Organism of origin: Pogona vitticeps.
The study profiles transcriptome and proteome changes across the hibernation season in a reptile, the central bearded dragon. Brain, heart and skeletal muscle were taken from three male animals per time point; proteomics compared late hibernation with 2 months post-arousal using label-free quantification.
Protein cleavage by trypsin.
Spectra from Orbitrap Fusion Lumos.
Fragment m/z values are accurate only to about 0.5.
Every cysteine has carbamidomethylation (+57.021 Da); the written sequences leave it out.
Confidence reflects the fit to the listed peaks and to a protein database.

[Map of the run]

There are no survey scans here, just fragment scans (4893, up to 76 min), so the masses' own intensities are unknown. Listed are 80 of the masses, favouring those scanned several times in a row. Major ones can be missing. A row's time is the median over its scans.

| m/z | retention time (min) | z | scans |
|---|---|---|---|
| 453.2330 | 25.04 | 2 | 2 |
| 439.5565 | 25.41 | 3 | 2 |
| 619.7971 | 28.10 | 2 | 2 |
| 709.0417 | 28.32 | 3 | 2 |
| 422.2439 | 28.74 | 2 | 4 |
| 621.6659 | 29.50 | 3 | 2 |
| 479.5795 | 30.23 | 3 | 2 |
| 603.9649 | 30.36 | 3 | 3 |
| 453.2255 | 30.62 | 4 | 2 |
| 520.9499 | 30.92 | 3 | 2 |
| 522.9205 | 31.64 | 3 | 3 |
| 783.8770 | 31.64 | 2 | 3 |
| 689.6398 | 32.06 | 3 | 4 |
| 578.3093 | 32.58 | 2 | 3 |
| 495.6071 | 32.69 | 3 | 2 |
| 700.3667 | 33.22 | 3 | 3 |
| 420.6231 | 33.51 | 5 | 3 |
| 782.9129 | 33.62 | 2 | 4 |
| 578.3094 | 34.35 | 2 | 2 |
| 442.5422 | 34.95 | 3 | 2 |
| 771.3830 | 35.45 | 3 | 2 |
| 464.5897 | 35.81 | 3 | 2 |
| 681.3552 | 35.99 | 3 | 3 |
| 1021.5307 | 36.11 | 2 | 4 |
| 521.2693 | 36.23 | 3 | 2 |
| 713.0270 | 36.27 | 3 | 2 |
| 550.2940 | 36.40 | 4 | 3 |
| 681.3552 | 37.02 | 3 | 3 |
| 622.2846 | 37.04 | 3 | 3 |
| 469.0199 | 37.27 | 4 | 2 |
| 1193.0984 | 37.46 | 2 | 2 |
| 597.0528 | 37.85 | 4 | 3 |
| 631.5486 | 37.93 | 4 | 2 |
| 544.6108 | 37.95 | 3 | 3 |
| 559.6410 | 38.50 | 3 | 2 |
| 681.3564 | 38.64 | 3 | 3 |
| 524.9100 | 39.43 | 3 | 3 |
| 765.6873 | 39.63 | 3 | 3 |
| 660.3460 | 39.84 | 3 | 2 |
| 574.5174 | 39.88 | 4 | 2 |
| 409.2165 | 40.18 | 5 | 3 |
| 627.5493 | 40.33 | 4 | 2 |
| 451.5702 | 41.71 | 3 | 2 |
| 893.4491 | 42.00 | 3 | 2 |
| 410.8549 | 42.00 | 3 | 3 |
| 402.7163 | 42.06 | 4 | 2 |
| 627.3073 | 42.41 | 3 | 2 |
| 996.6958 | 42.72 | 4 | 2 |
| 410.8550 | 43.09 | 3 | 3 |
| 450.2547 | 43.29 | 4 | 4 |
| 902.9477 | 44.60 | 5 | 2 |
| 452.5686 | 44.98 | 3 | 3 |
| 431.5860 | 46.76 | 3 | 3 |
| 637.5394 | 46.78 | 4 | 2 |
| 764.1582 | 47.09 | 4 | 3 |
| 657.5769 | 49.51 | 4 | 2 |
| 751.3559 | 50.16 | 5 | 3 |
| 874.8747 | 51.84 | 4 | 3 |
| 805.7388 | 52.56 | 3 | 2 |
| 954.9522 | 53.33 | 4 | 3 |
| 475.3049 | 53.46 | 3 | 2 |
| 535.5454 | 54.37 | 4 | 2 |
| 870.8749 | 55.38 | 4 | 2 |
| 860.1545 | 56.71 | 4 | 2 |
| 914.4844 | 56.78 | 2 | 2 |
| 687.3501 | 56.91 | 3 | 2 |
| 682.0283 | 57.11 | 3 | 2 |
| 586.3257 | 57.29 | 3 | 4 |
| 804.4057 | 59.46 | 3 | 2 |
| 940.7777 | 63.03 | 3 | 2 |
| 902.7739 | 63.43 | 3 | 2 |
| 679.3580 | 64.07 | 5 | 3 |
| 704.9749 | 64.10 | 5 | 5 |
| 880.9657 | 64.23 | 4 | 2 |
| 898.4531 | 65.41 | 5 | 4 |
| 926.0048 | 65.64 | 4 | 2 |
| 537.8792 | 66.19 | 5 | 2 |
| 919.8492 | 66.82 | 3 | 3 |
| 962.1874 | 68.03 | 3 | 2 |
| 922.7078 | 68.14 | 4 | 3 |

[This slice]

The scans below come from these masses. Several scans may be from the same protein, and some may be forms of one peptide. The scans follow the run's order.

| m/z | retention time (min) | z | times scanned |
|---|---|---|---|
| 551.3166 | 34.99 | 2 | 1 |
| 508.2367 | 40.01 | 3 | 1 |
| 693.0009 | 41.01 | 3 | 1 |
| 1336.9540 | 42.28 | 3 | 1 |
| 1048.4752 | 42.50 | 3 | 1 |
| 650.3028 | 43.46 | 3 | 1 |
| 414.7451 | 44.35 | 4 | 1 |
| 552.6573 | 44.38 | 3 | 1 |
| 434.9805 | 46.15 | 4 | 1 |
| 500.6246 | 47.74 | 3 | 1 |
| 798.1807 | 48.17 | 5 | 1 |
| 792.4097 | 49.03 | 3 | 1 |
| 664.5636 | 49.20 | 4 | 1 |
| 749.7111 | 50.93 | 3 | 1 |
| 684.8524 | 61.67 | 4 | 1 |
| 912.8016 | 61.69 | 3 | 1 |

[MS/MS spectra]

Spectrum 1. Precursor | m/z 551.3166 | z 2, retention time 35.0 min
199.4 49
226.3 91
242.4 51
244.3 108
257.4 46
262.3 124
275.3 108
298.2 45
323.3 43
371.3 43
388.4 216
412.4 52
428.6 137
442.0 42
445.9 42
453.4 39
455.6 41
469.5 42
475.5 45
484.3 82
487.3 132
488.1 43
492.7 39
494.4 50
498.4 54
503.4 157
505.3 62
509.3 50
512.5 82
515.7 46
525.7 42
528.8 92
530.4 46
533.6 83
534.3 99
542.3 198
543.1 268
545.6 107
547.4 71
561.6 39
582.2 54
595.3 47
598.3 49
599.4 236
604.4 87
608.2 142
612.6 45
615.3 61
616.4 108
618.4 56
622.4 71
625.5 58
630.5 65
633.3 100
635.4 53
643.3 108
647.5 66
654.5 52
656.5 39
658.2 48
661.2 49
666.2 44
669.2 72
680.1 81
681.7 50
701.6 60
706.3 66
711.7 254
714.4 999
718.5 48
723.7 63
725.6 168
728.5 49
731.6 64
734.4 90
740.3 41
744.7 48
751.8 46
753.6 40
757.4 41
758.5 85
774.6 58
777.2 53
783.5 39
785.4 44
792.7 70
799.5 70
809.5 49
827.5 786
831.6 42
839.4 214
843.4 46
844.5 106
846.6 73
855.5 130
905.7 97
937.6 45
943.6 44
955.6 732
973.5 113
Proposed peptide: VRDLDDLKK
Reliability: firm, 99%
Ion assignments:
* 275.3 = y2
* 388.4 = y3
* 503.4 = y4
* 618.4 = y5
* 731.6 = y6
* 846.6 = y7
* 371.3 = b3
* 484.3 = b4
* 599.4 = b5
* 714.4 = b6
* 827.5 = b7
* 955.6 = b8
* 809.5 = b7-H2O
* 937.6 = b8-H2O
* 542.3 = parent-H2O^2

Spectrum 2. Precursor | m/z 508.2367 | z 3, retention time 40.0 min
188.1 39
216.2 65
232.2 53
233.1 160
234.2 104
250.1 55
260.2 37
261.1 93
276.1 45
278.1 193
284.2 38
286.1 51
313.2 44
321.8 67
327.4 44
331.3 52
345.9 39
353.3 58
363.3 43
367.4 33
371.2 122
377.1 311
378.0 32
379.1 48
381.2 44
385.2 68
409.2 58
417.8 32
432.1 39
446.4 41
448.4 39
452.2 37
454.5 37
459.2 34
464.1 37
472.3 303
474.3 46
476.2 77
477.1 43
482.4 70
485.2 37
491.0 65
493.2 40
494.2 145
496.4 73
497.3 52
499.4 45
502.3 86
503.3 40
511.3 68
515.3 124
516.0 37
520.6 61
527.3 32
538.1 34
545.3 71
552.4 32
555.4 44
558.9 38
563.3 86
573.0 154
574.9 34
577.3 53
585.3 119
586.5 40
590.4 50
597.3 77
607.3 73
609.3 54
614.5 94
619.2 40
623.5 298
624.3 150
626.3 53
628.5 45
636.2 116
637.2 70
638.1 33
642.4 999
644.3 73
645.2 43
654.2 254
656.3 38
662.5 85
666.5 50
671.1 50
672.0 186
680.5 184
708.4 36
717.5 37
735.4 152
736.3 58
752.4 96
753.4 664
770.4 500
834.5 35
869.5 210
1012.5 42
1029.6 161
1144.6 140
Proposed peptide: YNTDCVQGLTHSK
Reliability: firm, 99%
Ion assignments:
* 234.2 = y2
* 371.2 = y3
* 472.3 = y4
* 585.3 = y5
* 642.4 = y6
* 321.8 = y6^2
* 770.4 = y7
* 869.5 = y8
* 1029.6 = y9
* 515.3 = y9^2
* 1144.6 = y10
* 573.0 = y10^2
* 623.5 = y11^2
* 680.5 = y12^2
* 278.1 = b2
* 379.1 = b3
* 494.2 = b4
* 654.2 = b5
* 377.1 = b6^2
* 216.2 = y2-H2O
* 752.4 = y7-H2O
* 614.5 = y11-H2O^2
* 261.1 = b2-NH3
* 476.2 = b4-H2O
* 250.1 = a2
* 636.2 = b5-H2O or b11-H2O^2
* 753.4 = b6 or y7-NH3
* 502.3 = parent-H2O^3

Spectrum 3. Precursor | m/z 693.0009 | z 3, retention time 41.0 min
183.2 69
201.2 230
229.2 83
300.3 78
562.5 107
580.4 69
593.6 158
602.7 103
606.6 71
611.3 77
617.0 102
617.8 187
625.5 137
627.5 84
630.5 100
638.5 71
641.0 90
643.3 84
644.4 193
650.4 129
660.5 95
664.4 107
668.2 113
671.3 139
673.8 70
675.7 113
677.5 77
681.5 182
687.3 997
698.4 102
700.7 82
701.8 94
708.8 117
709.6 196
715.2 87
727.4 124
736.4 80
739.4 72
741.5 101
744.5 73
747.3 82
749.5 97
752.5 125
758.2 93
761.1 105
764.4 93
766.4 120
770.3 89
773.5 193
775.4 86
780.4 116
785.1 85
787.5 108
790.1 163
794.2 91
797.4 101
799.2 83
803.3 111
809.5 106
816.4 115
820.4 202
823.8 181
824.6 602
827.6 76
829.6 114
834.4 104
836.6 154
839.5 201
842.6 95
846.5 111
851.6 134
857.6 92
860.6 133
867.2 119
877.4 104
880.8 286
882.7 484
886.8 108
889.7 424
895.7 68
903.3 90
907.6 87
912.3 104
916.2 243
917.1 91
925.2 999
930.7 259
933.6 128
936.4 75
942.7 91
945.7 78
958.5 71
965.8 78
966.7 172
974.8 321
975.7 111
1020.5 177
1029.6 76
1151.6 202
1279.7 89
Proposed peptide: EVAMTEHKMSIEEVCRK
Reliability: firm, 99%
Ion assignments:
* 562.5 = y4
* 820.4 = y6
* 933.6 = y7
* 1020.5 = y8
* 1151.6 = y9
* 1279.7 = y10
* 708.8 = y11^2
* 773.5 = y12^2
* 823.8 = y13^2
* 889.7 = y14^2
* 925.2 = y15^2
* 974.8 = y16^2
* 229.2 = b2
* 300.3 = b3
* 643.3 = b6-H2O
* 780.4 = b7-H2O
* 201.2 = a2
* 687.3 = parent-H2O^3

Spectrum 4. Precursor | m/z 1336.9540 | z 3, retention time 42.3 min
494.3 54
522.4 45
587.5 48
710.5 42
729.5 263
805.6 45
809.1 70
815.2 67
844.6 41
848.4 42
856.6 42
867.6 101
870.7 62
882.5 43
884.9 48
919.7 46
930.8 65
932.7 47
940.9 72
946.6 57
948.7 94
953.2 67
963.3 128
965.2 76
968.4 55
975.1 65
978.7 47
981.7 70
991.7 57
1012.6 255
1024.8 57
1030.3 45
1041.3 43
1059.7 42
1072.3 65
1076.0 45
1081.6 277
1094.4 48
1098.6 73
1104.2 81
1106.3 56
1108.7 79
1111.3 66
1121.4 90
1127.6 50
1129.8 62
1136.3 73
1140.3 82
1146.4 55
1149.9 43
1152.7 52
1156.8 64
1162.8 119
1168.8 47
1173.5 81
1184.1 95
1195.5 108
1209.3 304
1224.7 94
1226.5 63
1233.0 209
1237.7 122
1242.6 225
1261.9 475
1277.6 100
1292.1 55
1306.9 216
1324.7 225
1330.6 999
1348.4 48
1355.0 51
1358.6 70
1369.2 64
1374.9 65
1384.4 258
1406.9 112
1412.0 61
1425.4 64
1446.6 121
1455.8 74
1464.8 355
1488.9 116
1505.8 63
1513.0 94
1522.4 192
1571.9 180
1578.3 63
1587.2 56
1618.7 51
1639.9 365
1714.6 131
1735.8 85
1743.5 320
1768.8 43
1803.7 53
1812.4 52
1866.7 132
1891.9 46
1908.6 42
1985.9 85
Proposed peptide: IISAHGCKVDNSSLTGESEPQTRSPDCTHDNPLETR
Reliability: good, 90%
Ion assignments:
* 729.5 = y6
* 1242.6 = y10
* 1012.6 = y17^2
* 1464.8 = y26^2
* 1522.4 = y27^2
* 1571.9 = y28^2
* 1209.3 = y32^3
* 1233.0 = y33^3
* 1891.9 = y34^2
* 1261.9 = y34^3
* 522.4 = b5
* 867.6 = b8
* 1081.6 = b10
* 1195.5 = b11
* 1985.9 = b19
* 1156.8 = b22^2
* 1384.4 = b26^2
* 963.3 = y8-H2O
* 1224.7 = y10-H2O
* 1735.8 = y31-NH3^2 or y31-H2O^2

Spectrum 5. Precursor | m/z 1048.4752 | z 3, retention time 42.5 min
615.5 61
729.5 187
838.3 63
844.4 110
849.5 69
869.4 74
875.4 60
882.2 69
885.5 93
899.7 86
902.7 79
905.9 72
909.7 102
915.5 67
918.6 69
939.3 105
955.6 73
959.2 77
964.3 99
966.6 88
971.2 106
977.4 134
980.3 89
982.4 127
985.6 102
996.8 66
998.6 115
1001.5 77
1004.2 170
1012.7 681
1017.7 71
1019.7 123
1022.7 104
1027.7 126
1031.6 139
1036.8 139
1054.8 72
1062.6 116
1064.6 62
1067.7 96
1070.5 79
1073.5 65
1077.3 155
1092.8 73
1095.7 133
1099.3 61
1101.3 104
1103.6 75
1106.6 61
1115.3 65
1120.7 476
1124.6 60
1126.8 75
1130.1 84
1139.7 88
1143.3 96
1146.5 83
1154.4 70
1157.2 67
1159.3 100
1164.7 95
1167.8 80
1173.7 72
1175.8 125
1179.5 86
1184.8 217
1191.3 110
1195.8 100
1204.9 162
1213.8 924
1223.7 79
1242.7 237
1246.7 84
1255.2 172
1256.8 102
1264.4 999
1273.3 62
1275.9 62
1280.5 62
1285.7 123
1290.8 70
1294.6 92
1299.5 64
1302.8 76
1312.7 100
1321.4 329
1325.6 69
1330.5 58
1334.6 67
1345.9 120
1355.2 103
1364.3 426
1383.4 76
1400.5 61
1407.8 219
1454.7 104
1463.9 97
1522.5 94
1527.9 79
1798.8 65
Proposed peptide: VDNSSLTGESEPQTRSPDCTHDNPLETR as its M+1 isotope
Reliability: good, 90%
Ion assignments:
* 615.5 = y5
* 729.5 = y6
* 844.4 = y7
* 1242.7 = y10
* 1454.7 = y12
* 849.5 = y14^2
* 1798.8 = y15
* 964.3 = y16^2
* 1012.7 = y17^2
* 1077.3 = y18^2
* 1120.7 = y19^2
* 1213.8 = y21^2
* 1364.3 = y24^2
* 1407.8 = y25^2
* 1522.5 = y27^2
* 885.5 = b9-H2O
* 1264.4 = y22^2 or b23^2

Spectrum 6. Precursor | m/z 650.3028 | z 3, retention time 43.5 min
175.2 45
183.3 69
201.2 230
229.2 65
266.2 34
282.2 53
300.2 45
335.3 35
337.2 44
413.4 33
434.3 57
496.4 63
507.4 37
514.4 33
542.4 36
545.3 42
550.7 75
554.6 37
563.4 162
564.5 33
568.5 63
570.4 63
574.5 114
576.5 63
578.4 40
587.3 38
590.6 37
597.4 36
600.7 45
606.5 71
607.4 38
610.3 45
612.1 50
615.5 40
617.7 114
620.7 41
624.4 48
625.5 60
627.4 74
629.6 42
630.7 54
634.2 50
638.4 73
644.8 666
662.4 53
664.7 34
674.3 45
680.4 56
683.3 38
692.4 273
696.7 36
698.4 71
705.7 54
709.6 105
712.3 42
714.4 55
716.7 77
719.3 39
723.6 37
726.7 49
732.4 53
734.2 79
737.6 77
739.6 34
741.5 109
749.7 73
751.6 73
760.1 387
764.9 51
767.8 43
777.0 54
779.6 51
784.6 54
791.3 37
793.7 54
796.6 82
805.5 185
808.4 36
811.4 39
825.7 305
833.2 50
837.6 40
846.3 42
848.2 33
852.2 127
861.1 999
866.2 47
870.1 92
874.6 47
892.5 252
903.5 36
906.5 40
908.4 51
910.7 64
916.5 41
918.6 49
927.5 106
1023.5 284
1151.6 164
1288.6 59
Against scan 3, this peptide measures about 128.09 Da lighter. Recurring here: that scan's b2 and b3. Moved by the same mass: scan 3's y4 to 434.3 (y3 here), y6 to 692.4 (y5 here), y7 to 805.5 (y6 here), y8 to 892.5 (y7 here), y9 to 1023.5 (y8 here).
Proposed peptide: EVAMTEHKMSIEEVCR
Reliability: firm, 99%
Ion assignments:
* 175.2 = y1
* 335.3 = y2
* 434.3 = y3
* 563.4 = y4
* 692.4 = y5
* 805.5 = y6
* 892.5 = y7
* 1023.5 = y8
* 1151.6 = y9
* 576.5 = y9^2
* 709.6 = y11^2
* 760.1 = y12^2
* 825.7 = y13^2
* 861.1 = y14^2
* 574.5 = y14^3
* 229.2 = b2
* 300.2 = b3
* 852.2 = y14-H2O^2
* 201.2 = a2
* 564.5 = y4 M+1

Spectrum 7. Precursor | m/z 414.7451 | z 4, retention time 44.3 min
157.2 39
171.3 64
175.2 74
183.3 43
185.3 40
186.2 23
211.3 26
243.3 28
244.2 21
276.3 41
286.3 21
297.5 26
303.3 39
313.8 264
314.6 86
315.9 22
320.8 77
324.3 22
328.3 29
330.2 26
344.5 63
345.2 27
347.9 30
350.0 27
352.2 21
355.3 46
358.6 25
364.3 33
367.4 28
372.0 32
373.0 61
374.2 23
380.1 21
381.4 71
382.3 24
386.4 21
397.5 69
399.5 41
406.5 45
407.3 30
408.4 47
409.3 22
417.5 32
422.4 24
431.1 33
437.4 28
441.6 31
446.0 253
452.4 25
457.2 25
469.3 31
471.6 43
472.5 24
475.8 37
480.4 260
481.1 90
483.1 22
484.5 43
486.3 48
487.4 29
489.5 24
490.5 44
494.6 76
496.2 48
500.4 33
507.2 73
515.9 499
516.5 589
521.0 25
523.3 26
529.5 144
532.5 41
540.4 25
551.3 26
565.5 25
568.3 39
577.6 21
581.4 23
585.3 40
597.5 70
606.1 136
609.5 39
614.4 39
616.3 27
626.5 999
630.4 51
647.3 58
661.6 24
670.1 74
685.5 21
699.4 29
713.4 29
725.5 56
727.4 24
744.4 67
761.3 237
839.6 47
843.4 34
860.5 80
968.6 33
Proposed peptide: AVFKGGQENVPILKR
Reliability: firm, 99%
Ion assignments:
* 175.2 = y1
* 303.3 = y2
* 529.5 = y4
* 626.5 = y5
* 313.8 = y5^2
* 725.5 = y6
* 839.6 = y7
* 968.6 = y8
* 606.1 = y11^2
* 515.9 = b10^2

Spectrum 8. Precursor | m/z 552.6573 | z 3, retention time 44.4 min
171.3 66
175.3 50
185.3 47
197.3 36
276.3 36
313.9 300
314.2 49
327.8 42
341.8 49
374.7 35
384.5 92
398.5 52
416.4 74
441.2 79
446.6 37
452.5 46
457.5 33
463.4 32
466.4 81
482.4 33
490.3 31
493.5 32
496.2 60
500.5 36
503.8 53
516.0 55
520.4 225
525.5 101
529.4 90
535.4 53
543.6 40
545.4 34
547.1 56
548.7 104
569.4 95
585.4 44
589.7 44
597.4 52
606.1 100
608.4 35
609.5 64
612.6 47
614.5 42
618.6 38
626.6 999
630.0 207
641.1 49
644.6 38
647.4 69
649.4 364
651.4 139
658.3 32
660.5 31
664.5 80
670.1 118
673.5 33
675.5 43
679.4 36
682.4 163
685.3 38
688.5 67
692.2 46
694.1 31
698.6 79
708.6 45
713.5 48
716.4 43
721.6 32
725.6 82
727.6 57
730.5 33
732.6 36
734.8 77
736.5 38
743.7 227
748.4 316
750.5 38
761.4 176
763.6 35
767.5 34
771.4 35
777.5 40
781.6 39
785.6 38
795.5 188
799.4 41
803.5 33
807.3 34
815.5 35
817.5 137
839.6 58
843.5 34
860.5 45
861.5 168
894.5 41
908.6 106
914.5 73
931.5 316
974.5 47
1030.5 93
The same neutral mass as scan 7, in a different charge state and at about the same time. Recurring here: that scan's y4, y5, y5^2, y6, y7 and y11^2.
Proposed peptide: AVFKGGQENVPILKR
Reliability: firm, 99%
Ion assignments:
* 416.4 = y3
* 529.4 = y4
* 626.6 = y5
* 313.9 = y5^2
* 725.6 = y6
* 839.6 = y7
* 548.7 = y9^2
* 606.1 = y11^2
* 670.1 = y12^2
* 743.7 = y13^2
* 688.5 = b7
* 817.5 = b8
* 931.5 = b9
* 466.4 = b9^2
* 1030.5 = b10

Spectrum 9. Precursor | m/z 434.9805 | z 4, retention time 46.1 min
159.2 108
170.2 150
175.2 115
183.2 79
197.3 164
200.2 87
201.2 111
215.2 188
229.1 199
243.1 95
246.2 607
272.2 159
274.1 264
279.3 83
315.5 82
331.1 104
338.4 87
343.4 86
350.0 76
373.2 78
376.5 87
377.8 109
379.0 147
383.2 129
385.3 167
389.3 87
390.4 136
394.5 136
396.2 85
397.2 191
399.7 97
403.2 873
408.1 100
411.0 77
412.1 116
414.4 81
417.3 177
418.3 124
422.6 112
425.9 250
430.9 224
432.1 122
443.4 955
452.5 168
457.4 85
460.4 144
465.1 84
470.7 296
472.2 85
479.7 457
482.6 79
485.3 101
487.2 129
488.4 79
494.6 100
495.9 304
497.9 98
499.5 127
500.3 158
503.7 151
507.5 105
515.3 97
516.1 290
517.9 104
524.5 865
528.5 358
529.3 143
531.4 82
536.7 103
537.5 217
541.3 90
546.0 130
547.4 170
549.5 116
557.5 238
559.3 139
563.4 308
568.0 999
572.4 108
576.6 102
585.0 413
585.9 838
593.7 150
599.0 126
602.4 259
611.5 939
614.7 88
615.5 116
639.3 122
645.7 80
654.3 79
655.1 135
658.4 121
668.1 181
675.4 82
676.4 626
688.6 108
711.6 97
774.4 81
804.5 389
Proposed peptide: CIELSSGSVKLMREK
Reliability: firm, 99%
Ion assignments:
* 563.4 = y4
* 676.4 = y5
* 804.5 = y6
* 452.5 = y7^2
* 495.9 = y8^2
* 524.5 = y9^2
* 350.0 = y9^3
* 568.0 = y10^2
* 611.5 = y11^2
* 668.1 = y12^2
* 274.1 = b2
* 403.2 = b3
* 658.4 = y5-H2O
* 246.2 = a2

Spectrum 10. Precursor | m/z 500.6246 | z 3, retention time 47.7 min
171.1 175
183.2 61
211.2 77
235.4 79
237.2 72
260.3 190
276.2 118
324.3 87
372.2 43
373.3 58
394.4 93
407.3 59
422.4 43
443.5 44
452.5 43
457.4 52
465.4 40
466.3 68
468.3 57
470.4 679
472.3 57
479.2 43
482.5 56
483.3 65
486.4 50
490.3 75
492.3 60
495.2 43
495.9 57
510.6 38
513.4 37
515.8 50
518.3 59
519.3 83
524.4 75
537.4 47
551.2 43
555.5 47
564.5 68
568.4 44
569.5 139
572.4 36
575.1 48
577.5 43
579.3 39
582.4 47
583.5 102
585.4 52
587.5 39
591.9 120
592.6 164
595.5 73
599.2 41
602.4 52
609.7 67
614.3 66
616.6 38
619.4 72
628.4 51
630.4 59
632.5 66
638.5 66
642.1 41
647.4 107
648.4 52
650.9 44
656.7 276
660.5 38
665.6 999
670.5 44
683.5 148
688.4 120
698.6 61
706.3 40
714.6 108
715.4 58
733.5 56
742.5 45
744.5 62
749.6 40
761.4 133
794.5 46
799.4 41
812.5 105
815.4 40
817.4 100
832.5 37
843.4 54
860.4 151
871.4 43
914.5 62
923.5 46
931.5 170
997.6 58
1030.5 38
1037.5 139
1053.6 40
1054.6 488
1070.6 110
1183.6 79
Relative to scan 8, this peptide measures about 156.10 Da lighter. Recurring here: scan 8's b7, b8, b9 and b10. Moved by the same mass: that scan's y3 to 260.3 (y2 here), y4 to 373.3 (y3 here), y5 to 470.4 (y4 here), y6 to 569.5 (y5 here), y7 to 683.5 (y6 here).
Proposed peptide: AVFKGGQENVPILK
Reliability: firm, 99%
Ion assignments:
* 260.3 = y2
* 373.3 = y3
* 470.4 = y4
* 569.5 = y5
* 683.5 = y6
* 812.5 = y7
* 997.6 = y9
* 1054.6 = y10
* 591.9 = y11^2
* 665.6 = y12^2
* 171.1 = b2
* 688.4 = b7
* 817.4 = b8
* 931.5 = b9
* 1030.5 = b10
* 515.8 = b10^2
* 1037.5 = y10-NH3
* 519.3 = y10-NH3^2 or y10-H2O^2

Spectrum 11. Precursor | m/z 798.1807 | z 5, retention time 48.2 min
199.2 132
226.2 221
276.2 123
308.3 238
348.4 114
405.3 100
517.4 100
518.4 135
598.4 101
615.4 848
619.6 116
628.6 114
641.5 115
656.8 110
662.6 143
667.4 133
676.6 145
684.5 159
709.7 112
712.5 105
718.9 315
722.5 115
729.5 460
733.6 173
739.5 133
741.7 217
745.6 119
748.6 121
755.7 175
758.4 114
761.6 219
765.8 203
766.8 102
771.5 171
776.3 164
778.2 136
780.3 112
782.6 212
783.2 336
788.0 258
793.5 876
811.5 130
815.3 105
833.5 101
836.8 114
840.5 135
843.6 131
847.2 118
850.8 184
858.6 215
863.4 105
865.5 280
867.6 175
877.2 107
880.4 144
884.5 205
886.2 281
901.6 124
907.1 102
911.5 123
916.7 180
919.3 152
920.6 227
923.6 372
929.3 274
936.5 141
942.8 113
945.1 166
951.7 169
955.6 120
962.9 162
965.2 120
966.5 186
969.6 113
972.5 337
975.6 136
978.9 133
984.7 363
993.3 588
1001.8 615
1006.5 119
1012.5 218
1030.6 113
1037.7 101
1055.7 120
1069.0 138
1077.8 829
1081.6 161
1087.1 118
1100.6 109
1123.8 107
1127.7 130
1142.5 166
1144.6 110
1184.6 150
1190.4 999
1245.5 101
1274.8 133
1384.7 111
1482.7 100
Proposed peptide: IISAHGCKVDNSSLTGESEPQTRSPDFTNENPLETR
Reliability: firm, 99%
Ion assignments:
* 276.2 = y2
* 405.3 = y3
* 518.4 = y4
* 615.4 = y5
* 729.5 = y6
* 858.6 = y7
* 972.5 = y8
* 1001.8 = y17^2
* 783.2 = y20^3
* 739.5 = b7
* 867.6 = b8
* 1081.6 = b10
* 1482.7 = b14
* 929.3 = b18^2
* 993.3 = b19^2
* 923.6 = b26^3
* 712.5 = y6-NH3
* 840.5 = y7-H2O
* 984.7 = b19-H2O^2
* 199.2 = a2
* 598.4 = b11^2 or y5-NH3

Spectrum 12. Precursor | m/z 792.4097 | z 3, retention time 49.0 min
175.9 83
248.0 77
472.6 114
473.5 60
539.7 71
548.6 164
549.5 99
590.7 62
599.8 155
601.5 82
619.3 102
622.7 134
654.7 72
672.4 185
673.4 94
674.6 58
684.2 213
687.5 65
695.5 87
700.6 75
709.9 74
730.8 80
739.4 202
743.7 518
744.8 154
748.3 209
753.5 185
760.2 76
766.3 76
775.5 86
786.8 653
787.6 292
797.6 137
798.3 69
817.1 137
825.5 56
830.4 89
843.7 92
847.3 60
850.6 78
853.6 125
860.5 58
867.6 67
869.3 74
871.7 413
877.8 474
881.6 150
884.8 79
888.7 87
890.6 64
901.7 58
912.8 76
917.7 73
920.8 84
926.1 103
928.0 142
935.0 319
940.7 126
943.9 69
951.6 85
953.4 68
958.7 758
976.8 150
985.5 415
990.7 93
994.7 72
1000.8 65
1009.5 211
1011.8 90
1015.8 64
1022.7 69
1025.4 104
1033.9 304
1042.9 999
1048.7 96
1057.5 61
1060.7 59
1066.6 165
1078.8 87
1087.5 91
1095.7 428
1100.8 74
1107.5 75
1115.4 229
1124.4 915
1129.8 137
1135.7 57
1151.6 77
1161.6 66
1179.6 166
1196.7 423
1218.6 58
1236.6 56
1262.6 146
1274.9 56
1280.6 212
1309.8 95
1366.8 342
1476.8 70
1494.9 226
Proposed peptide: KYNTDCVQGLTHSKAAEILAR
Reliability: firm, 99%
Ion assignments:
* 601.5 = y5
* 672.4 = y6
* 743.7 = y7
* 871.7 = y8
* 958.7 = y9
* 1095.7 = y10
* 548.6 = y10^2
* 1196.7 = y11
* 1309.8 = y12
* 1366.8 = y13
* 684.2 = y13^2
* 1494.9 = y14
* 748.3 = y14^2
* 797.6 = y15^2
* 877.8 = y16^2
* 935.0 = y17^2
* 985.5 = y18^2
* 1042.9 = y19^2
* 695.5 = y19^3
* 1124.4 = y20^2
* 1009.5 = b8
* 1066.6 = b9
* 1179.6 = b10
* 1280.6 = b11
* 817.1 = b14^2
* 853.6 = y8-H2O
* 926.1 = y17-H2O^2
* 1161.6 = b10-H2O
* 1262.6 = b11-H2O
* 843.7 = b15-H2O^2
* 786.8 = parent-H2O^3
* 673.4 = y6 M+1
* 744.8 = y7 M+1

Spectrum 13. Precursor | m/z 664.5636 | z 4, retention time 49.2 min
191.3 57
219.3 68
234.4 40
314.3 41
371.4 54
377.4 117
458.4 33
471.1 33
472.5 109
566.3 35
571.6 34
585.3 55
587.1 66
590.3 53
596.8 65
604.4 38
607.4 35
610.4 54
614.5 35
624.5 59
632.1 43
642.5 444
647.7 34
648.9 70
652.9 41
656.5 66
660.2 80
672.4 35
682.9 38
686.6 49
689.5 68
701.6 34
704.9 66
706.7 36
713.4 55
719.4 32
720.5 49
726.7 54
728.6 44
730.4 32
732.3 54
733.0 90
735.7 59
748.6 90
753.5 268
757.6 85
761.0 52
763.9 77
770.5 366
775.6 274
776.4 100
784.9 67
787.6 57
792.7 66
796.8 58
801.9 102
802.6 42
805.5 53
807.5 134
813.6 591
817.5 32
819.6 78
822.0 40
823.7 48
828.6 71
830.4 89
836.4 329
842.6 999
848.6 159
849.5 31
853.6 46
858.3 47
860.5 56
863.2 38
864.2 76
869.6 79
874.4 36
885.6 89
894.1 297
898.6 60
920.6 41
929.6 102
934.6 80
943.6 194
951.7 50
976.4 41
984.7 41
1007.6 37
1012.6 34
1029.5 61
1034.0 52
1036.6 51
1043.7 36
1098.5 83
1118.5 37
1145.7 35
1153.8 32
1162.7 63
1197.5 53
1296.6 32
Against scan 2, this peptide measures about 1132.54 Da heavier. Recurring here: scan 2's y2, y3, y4, y6, y7, y8 and y9. Shifted by that mass, divided by the ion's charge: scan 2's b6^2 to 943.6 (b15^2 here).
Proposed peptide: MSIEEVCRKYNTDCVQGLTHSK
Reliability: firm, 99%
Ion assignments:
* 234.4 = y2
* 371.4 = y3
* 472.5 = y4
* 642.5 = y6
* 770.5 = y7
* 869.6 = y8
* 1029.5 = y9
* 1162.7 = y19^2
* 775.6 = y19^3
* 219.3 = b2
* 590.3 = b5
* 894.1 = b14^2
* 943.6 = b15^2
* 836.4 = y21-H2O^3
* 934.6 = b15-H2O^2
* 753.5 = y7-NH3 or y13-NH3^2
* 660.2 = parent-H2O^4

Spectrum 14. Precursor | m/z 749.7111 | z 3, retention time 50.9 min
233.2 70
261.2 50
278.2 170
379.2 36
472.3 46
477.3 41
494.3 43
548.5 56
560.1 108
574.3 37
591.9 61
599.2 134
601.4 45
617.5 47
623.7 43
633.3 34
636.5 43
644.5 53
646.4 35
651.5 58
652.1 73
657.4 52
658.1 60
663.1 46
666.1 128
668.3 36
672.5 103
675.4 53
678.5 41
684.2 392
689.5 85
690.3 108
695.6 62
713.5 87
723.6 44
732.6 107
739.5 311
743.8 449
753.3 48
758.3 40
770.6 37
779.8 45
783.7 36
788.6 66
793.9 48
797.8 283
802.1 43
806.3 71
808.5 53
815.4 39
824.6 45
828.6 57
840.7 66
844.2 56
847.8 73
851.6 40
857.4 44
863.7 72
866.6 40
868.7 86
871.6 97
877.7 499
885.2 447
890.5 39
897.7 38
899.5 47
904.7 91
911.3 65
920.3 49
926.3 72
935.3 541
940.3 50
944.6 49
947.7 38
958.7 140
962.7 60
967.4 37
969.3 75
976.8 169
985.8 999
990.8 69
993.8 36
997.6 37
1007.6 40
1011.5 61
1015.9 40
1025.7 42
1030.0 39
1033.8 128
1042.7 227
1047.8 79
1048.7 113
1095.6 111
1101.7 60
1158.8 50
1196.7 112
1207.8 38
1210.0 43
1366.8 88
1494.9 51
Compared with scan 12, this peptide measures about 128.10 Da lighter. Recurring here: that scan's y13, y13^2, y14, y15^2, y16^2, y17^2, y18^2 and y19^2.
Proposed peptide: YNTDCVQGLTHSKAAEILAR
Reliability: firm, 99%
Ion assignments:
* 472.3 = y4
* 601.4 = y5
* 672.5 = y6
* 871.6 = y8
* 958.7 = y9
* 1095.6 = y10
* 548.5 = y10^2
* 1196.7 = y11
* 599.2 = y11^2
* 1366.8 = y13
* 684.2 = y13^2
* 1494.9 = y14
* 797.8 = y15^2
* 877.7 = y16^2
* 935.3 = y17^2
* 985.8 = y18^2
* 1042.7 = y19^2
* 278.2 = b2
* 379.2 = b3
* 494.3 = b4
* 753.3 = b6
* 868.7 = y16-H2O^2
* 976.8 = y18-H2O^2
* 1033.8 = y19-H2O^2
* 261.2 = b2-NH3
* 743.8 = parent-H2O^3

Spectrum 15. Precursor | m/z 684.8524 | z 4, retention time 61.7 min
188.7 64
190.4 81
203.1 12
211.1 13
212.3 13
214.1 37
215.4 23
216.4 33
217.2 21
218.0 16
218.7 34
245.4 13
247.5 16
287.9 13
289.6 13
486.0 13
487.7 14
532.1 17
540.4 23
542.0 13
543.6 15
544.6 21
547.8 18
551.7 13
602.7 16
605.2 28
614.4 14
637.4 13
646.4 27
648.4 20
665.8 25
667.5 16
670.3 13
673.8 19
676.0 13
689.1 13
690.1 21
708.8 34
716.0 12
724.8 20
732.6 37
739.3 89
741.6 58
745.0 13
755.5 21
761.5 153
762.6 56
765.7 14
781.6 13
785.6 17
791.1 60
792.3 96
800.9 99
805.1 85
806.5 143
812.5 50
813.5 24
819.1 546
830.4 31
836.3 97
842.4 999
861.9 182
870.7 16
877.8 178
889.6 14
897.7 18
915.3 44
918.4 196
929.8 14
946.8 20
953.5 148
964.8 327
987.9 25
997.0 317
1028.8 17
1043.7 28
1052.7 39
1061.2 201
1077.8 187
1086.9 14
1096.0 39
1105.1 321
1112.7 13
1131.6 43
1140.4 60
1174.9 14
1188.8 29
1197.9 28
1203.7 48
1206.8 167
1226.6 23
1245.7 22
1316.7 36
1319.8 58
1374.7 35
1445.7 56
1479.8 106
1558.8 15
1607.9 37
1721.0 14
Proposed peptide: DVAGDASESALLKCIELSSGSVKLMR
Reliability: firm, 99%
Ion assignments:
* 646.4 = y5
* 877.8 = y8
* 964.8 = y9
* 1077.8 = y10
* 1206.8 = y11
* 1319.8 = y12
* 1479.8 = y13
* 1607.9 = y14
* 953.5 = y17^2
* 997.0 = y18^2
* 1061.2 = y19^2
* 1105.1 = y20^2
* 1140.4 = y21^2
* 1197.9 = y22^2
* 1226.6 = y23^2
* 830.4 = b16^2

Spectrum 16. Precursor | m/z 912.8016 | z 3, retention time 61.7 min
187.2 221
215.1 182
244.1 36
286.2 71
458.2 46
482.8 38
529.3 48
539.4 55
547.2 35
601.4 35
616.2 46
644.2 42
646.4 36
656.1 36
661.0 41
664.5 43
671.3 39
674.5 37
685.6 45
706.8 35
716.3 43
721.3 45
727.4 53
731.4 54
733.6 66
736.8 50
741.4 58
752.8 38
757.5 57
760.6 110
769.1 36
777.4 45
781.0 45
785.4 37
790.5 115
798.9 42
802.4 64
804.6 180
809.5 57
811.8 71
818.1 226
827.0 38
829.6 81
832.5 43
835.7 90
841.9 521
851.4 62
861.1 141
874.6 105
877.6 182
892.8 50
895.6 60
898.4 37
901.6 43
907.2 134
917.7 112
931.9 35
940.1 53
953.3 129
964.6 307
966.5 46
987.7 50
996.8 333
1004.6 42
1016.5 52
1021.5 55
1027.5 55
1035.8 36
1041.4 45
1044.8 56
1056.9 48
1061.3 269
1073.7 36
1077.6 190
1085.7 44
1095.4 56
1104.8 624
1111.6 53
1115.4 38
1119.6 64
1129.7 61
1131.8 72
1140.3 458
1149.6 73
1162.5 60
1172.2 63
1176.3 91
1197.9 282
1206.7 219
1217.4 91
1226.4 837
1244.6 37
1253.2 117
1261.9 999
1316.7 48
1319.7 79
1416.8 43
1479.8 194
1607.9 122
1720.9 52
The same neutral mass as scan 15, in a different charge state and at about the same time. Recurring here: that scan's y14, y17^2, y18^2, y19^2, y20^2, y21^2, y22^2 and y23^2.
Proposed peptide: DVAGDASESALLKCIELSSGSVKLMR
Reliability: firm, 99%
Ion assignments:
* 646.4 = y5
* 733.6 = y6
* 790.5 = y7
* 877.6 = y8
* 964.6 = y9
* 482.8 = y9^2
* 1077.6 = y10
* 539.4 = y10^2
* 1206.7 = y11
* 1319.7 = y12
* 1479.8 = y13
* 1607.9 = y14
* 804.6 = y14^2
* 1720.9 = y15
* 861.1 = y15^2
* 917.7 = y16^2
* 953.3 = y17^2
* 996.8 = y18^2
* 1061.3 = y19^2
* 1104.8 = y20^2
* 1140.3 = y21^2
* 760.6 = y21^3
* 1197.9 = y22^2
* 1226.4 = y23^2
* 818.1 = y23^3
* 1261.9 = y24^2
* 841.9 = y24^3
* 874.6 = y25^3
* 215.1 = b2
* 286.2 = b3
* 458.2 = b5
* 529.3 = b6
* 616.2 = b7
* 1016.5 = b11
* 1129.7 = b12
* 727.4 = b8-H2O
* 1111.6 = b12-H2O
* 187.2 = a2
* 835.7 = y24-H2O^3 or y24-NH3^3
* 1217.4 = y23-H2O^2 or y23-NH3^2
* 907.2 = parent-H2O^3

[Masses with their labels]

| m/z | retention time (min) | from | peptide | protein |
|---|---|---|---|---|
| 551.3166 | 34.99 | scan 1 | VRDLDDLKK | ATP1A3 |
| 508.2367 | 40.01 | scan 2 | YNTDCVQGLTHSK | ATP1A3 |
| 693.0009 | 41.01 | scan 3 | EVAMTEHKMSIEEVCRK | ATP1A3 |
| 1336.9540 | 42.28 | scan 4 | IISAHGCKVDNSSLTGESEPQTRSPDCTHDNPLETR | ATP1A3 |
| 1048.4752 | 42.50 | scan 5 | VDNSSLTGESEPQTRSPDCTHDNPLETR as its M+1 isotope | ATP1A3 |
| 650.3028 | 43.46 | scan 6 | EVAMTEHKMSIEEVCR | ATP1A3 |
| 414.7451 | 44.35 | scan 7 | AVFKGGQENVPILKR | ATP1A3 |
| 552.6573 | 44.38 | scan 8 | AVFKGGQENVPILKR | ATP1A3 |
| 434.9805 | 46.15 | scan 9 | CIELSSGSVKLMREK | ATP1A3 |
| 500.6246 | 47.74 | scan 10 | AVFKGGQENVPILK | ATP1A3 |
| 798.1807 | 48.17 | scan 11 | IISAHGCKVDNSSLTGESEPQTRSPDFTNENPLETR | a variant or close relative of ATP1A3 |
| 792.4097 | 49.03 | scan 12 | KYNTDCVQGLTHSKAAEILAR | ATP1A3 |
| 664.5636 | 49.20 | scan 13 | MSIEEVCRKYNTDCVQGLTHSK | ATP1A3 |
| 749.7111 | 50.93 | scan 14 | YNTDCVQGLTHSKAAEILAR | ATP1A3 |
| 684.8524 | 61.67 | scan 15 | DVAGDASESALLKCIELSSGSVKLMR | ATP1A3 |
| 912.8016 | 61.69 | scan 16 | DVAGDASESALLKCIELSSGSVKLMR | ATP1A3 |

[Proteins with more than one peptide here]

- Scans 1, 2, 3, 4, 5, 6, 7, 8, 9, 10, 11, 12, 13, 14, 15 and 16: 14 peptides of Sodium/potassium-transporting ATPase subunit alpha (ATP1A3, A0ABM5ETC5) or of its close relatives.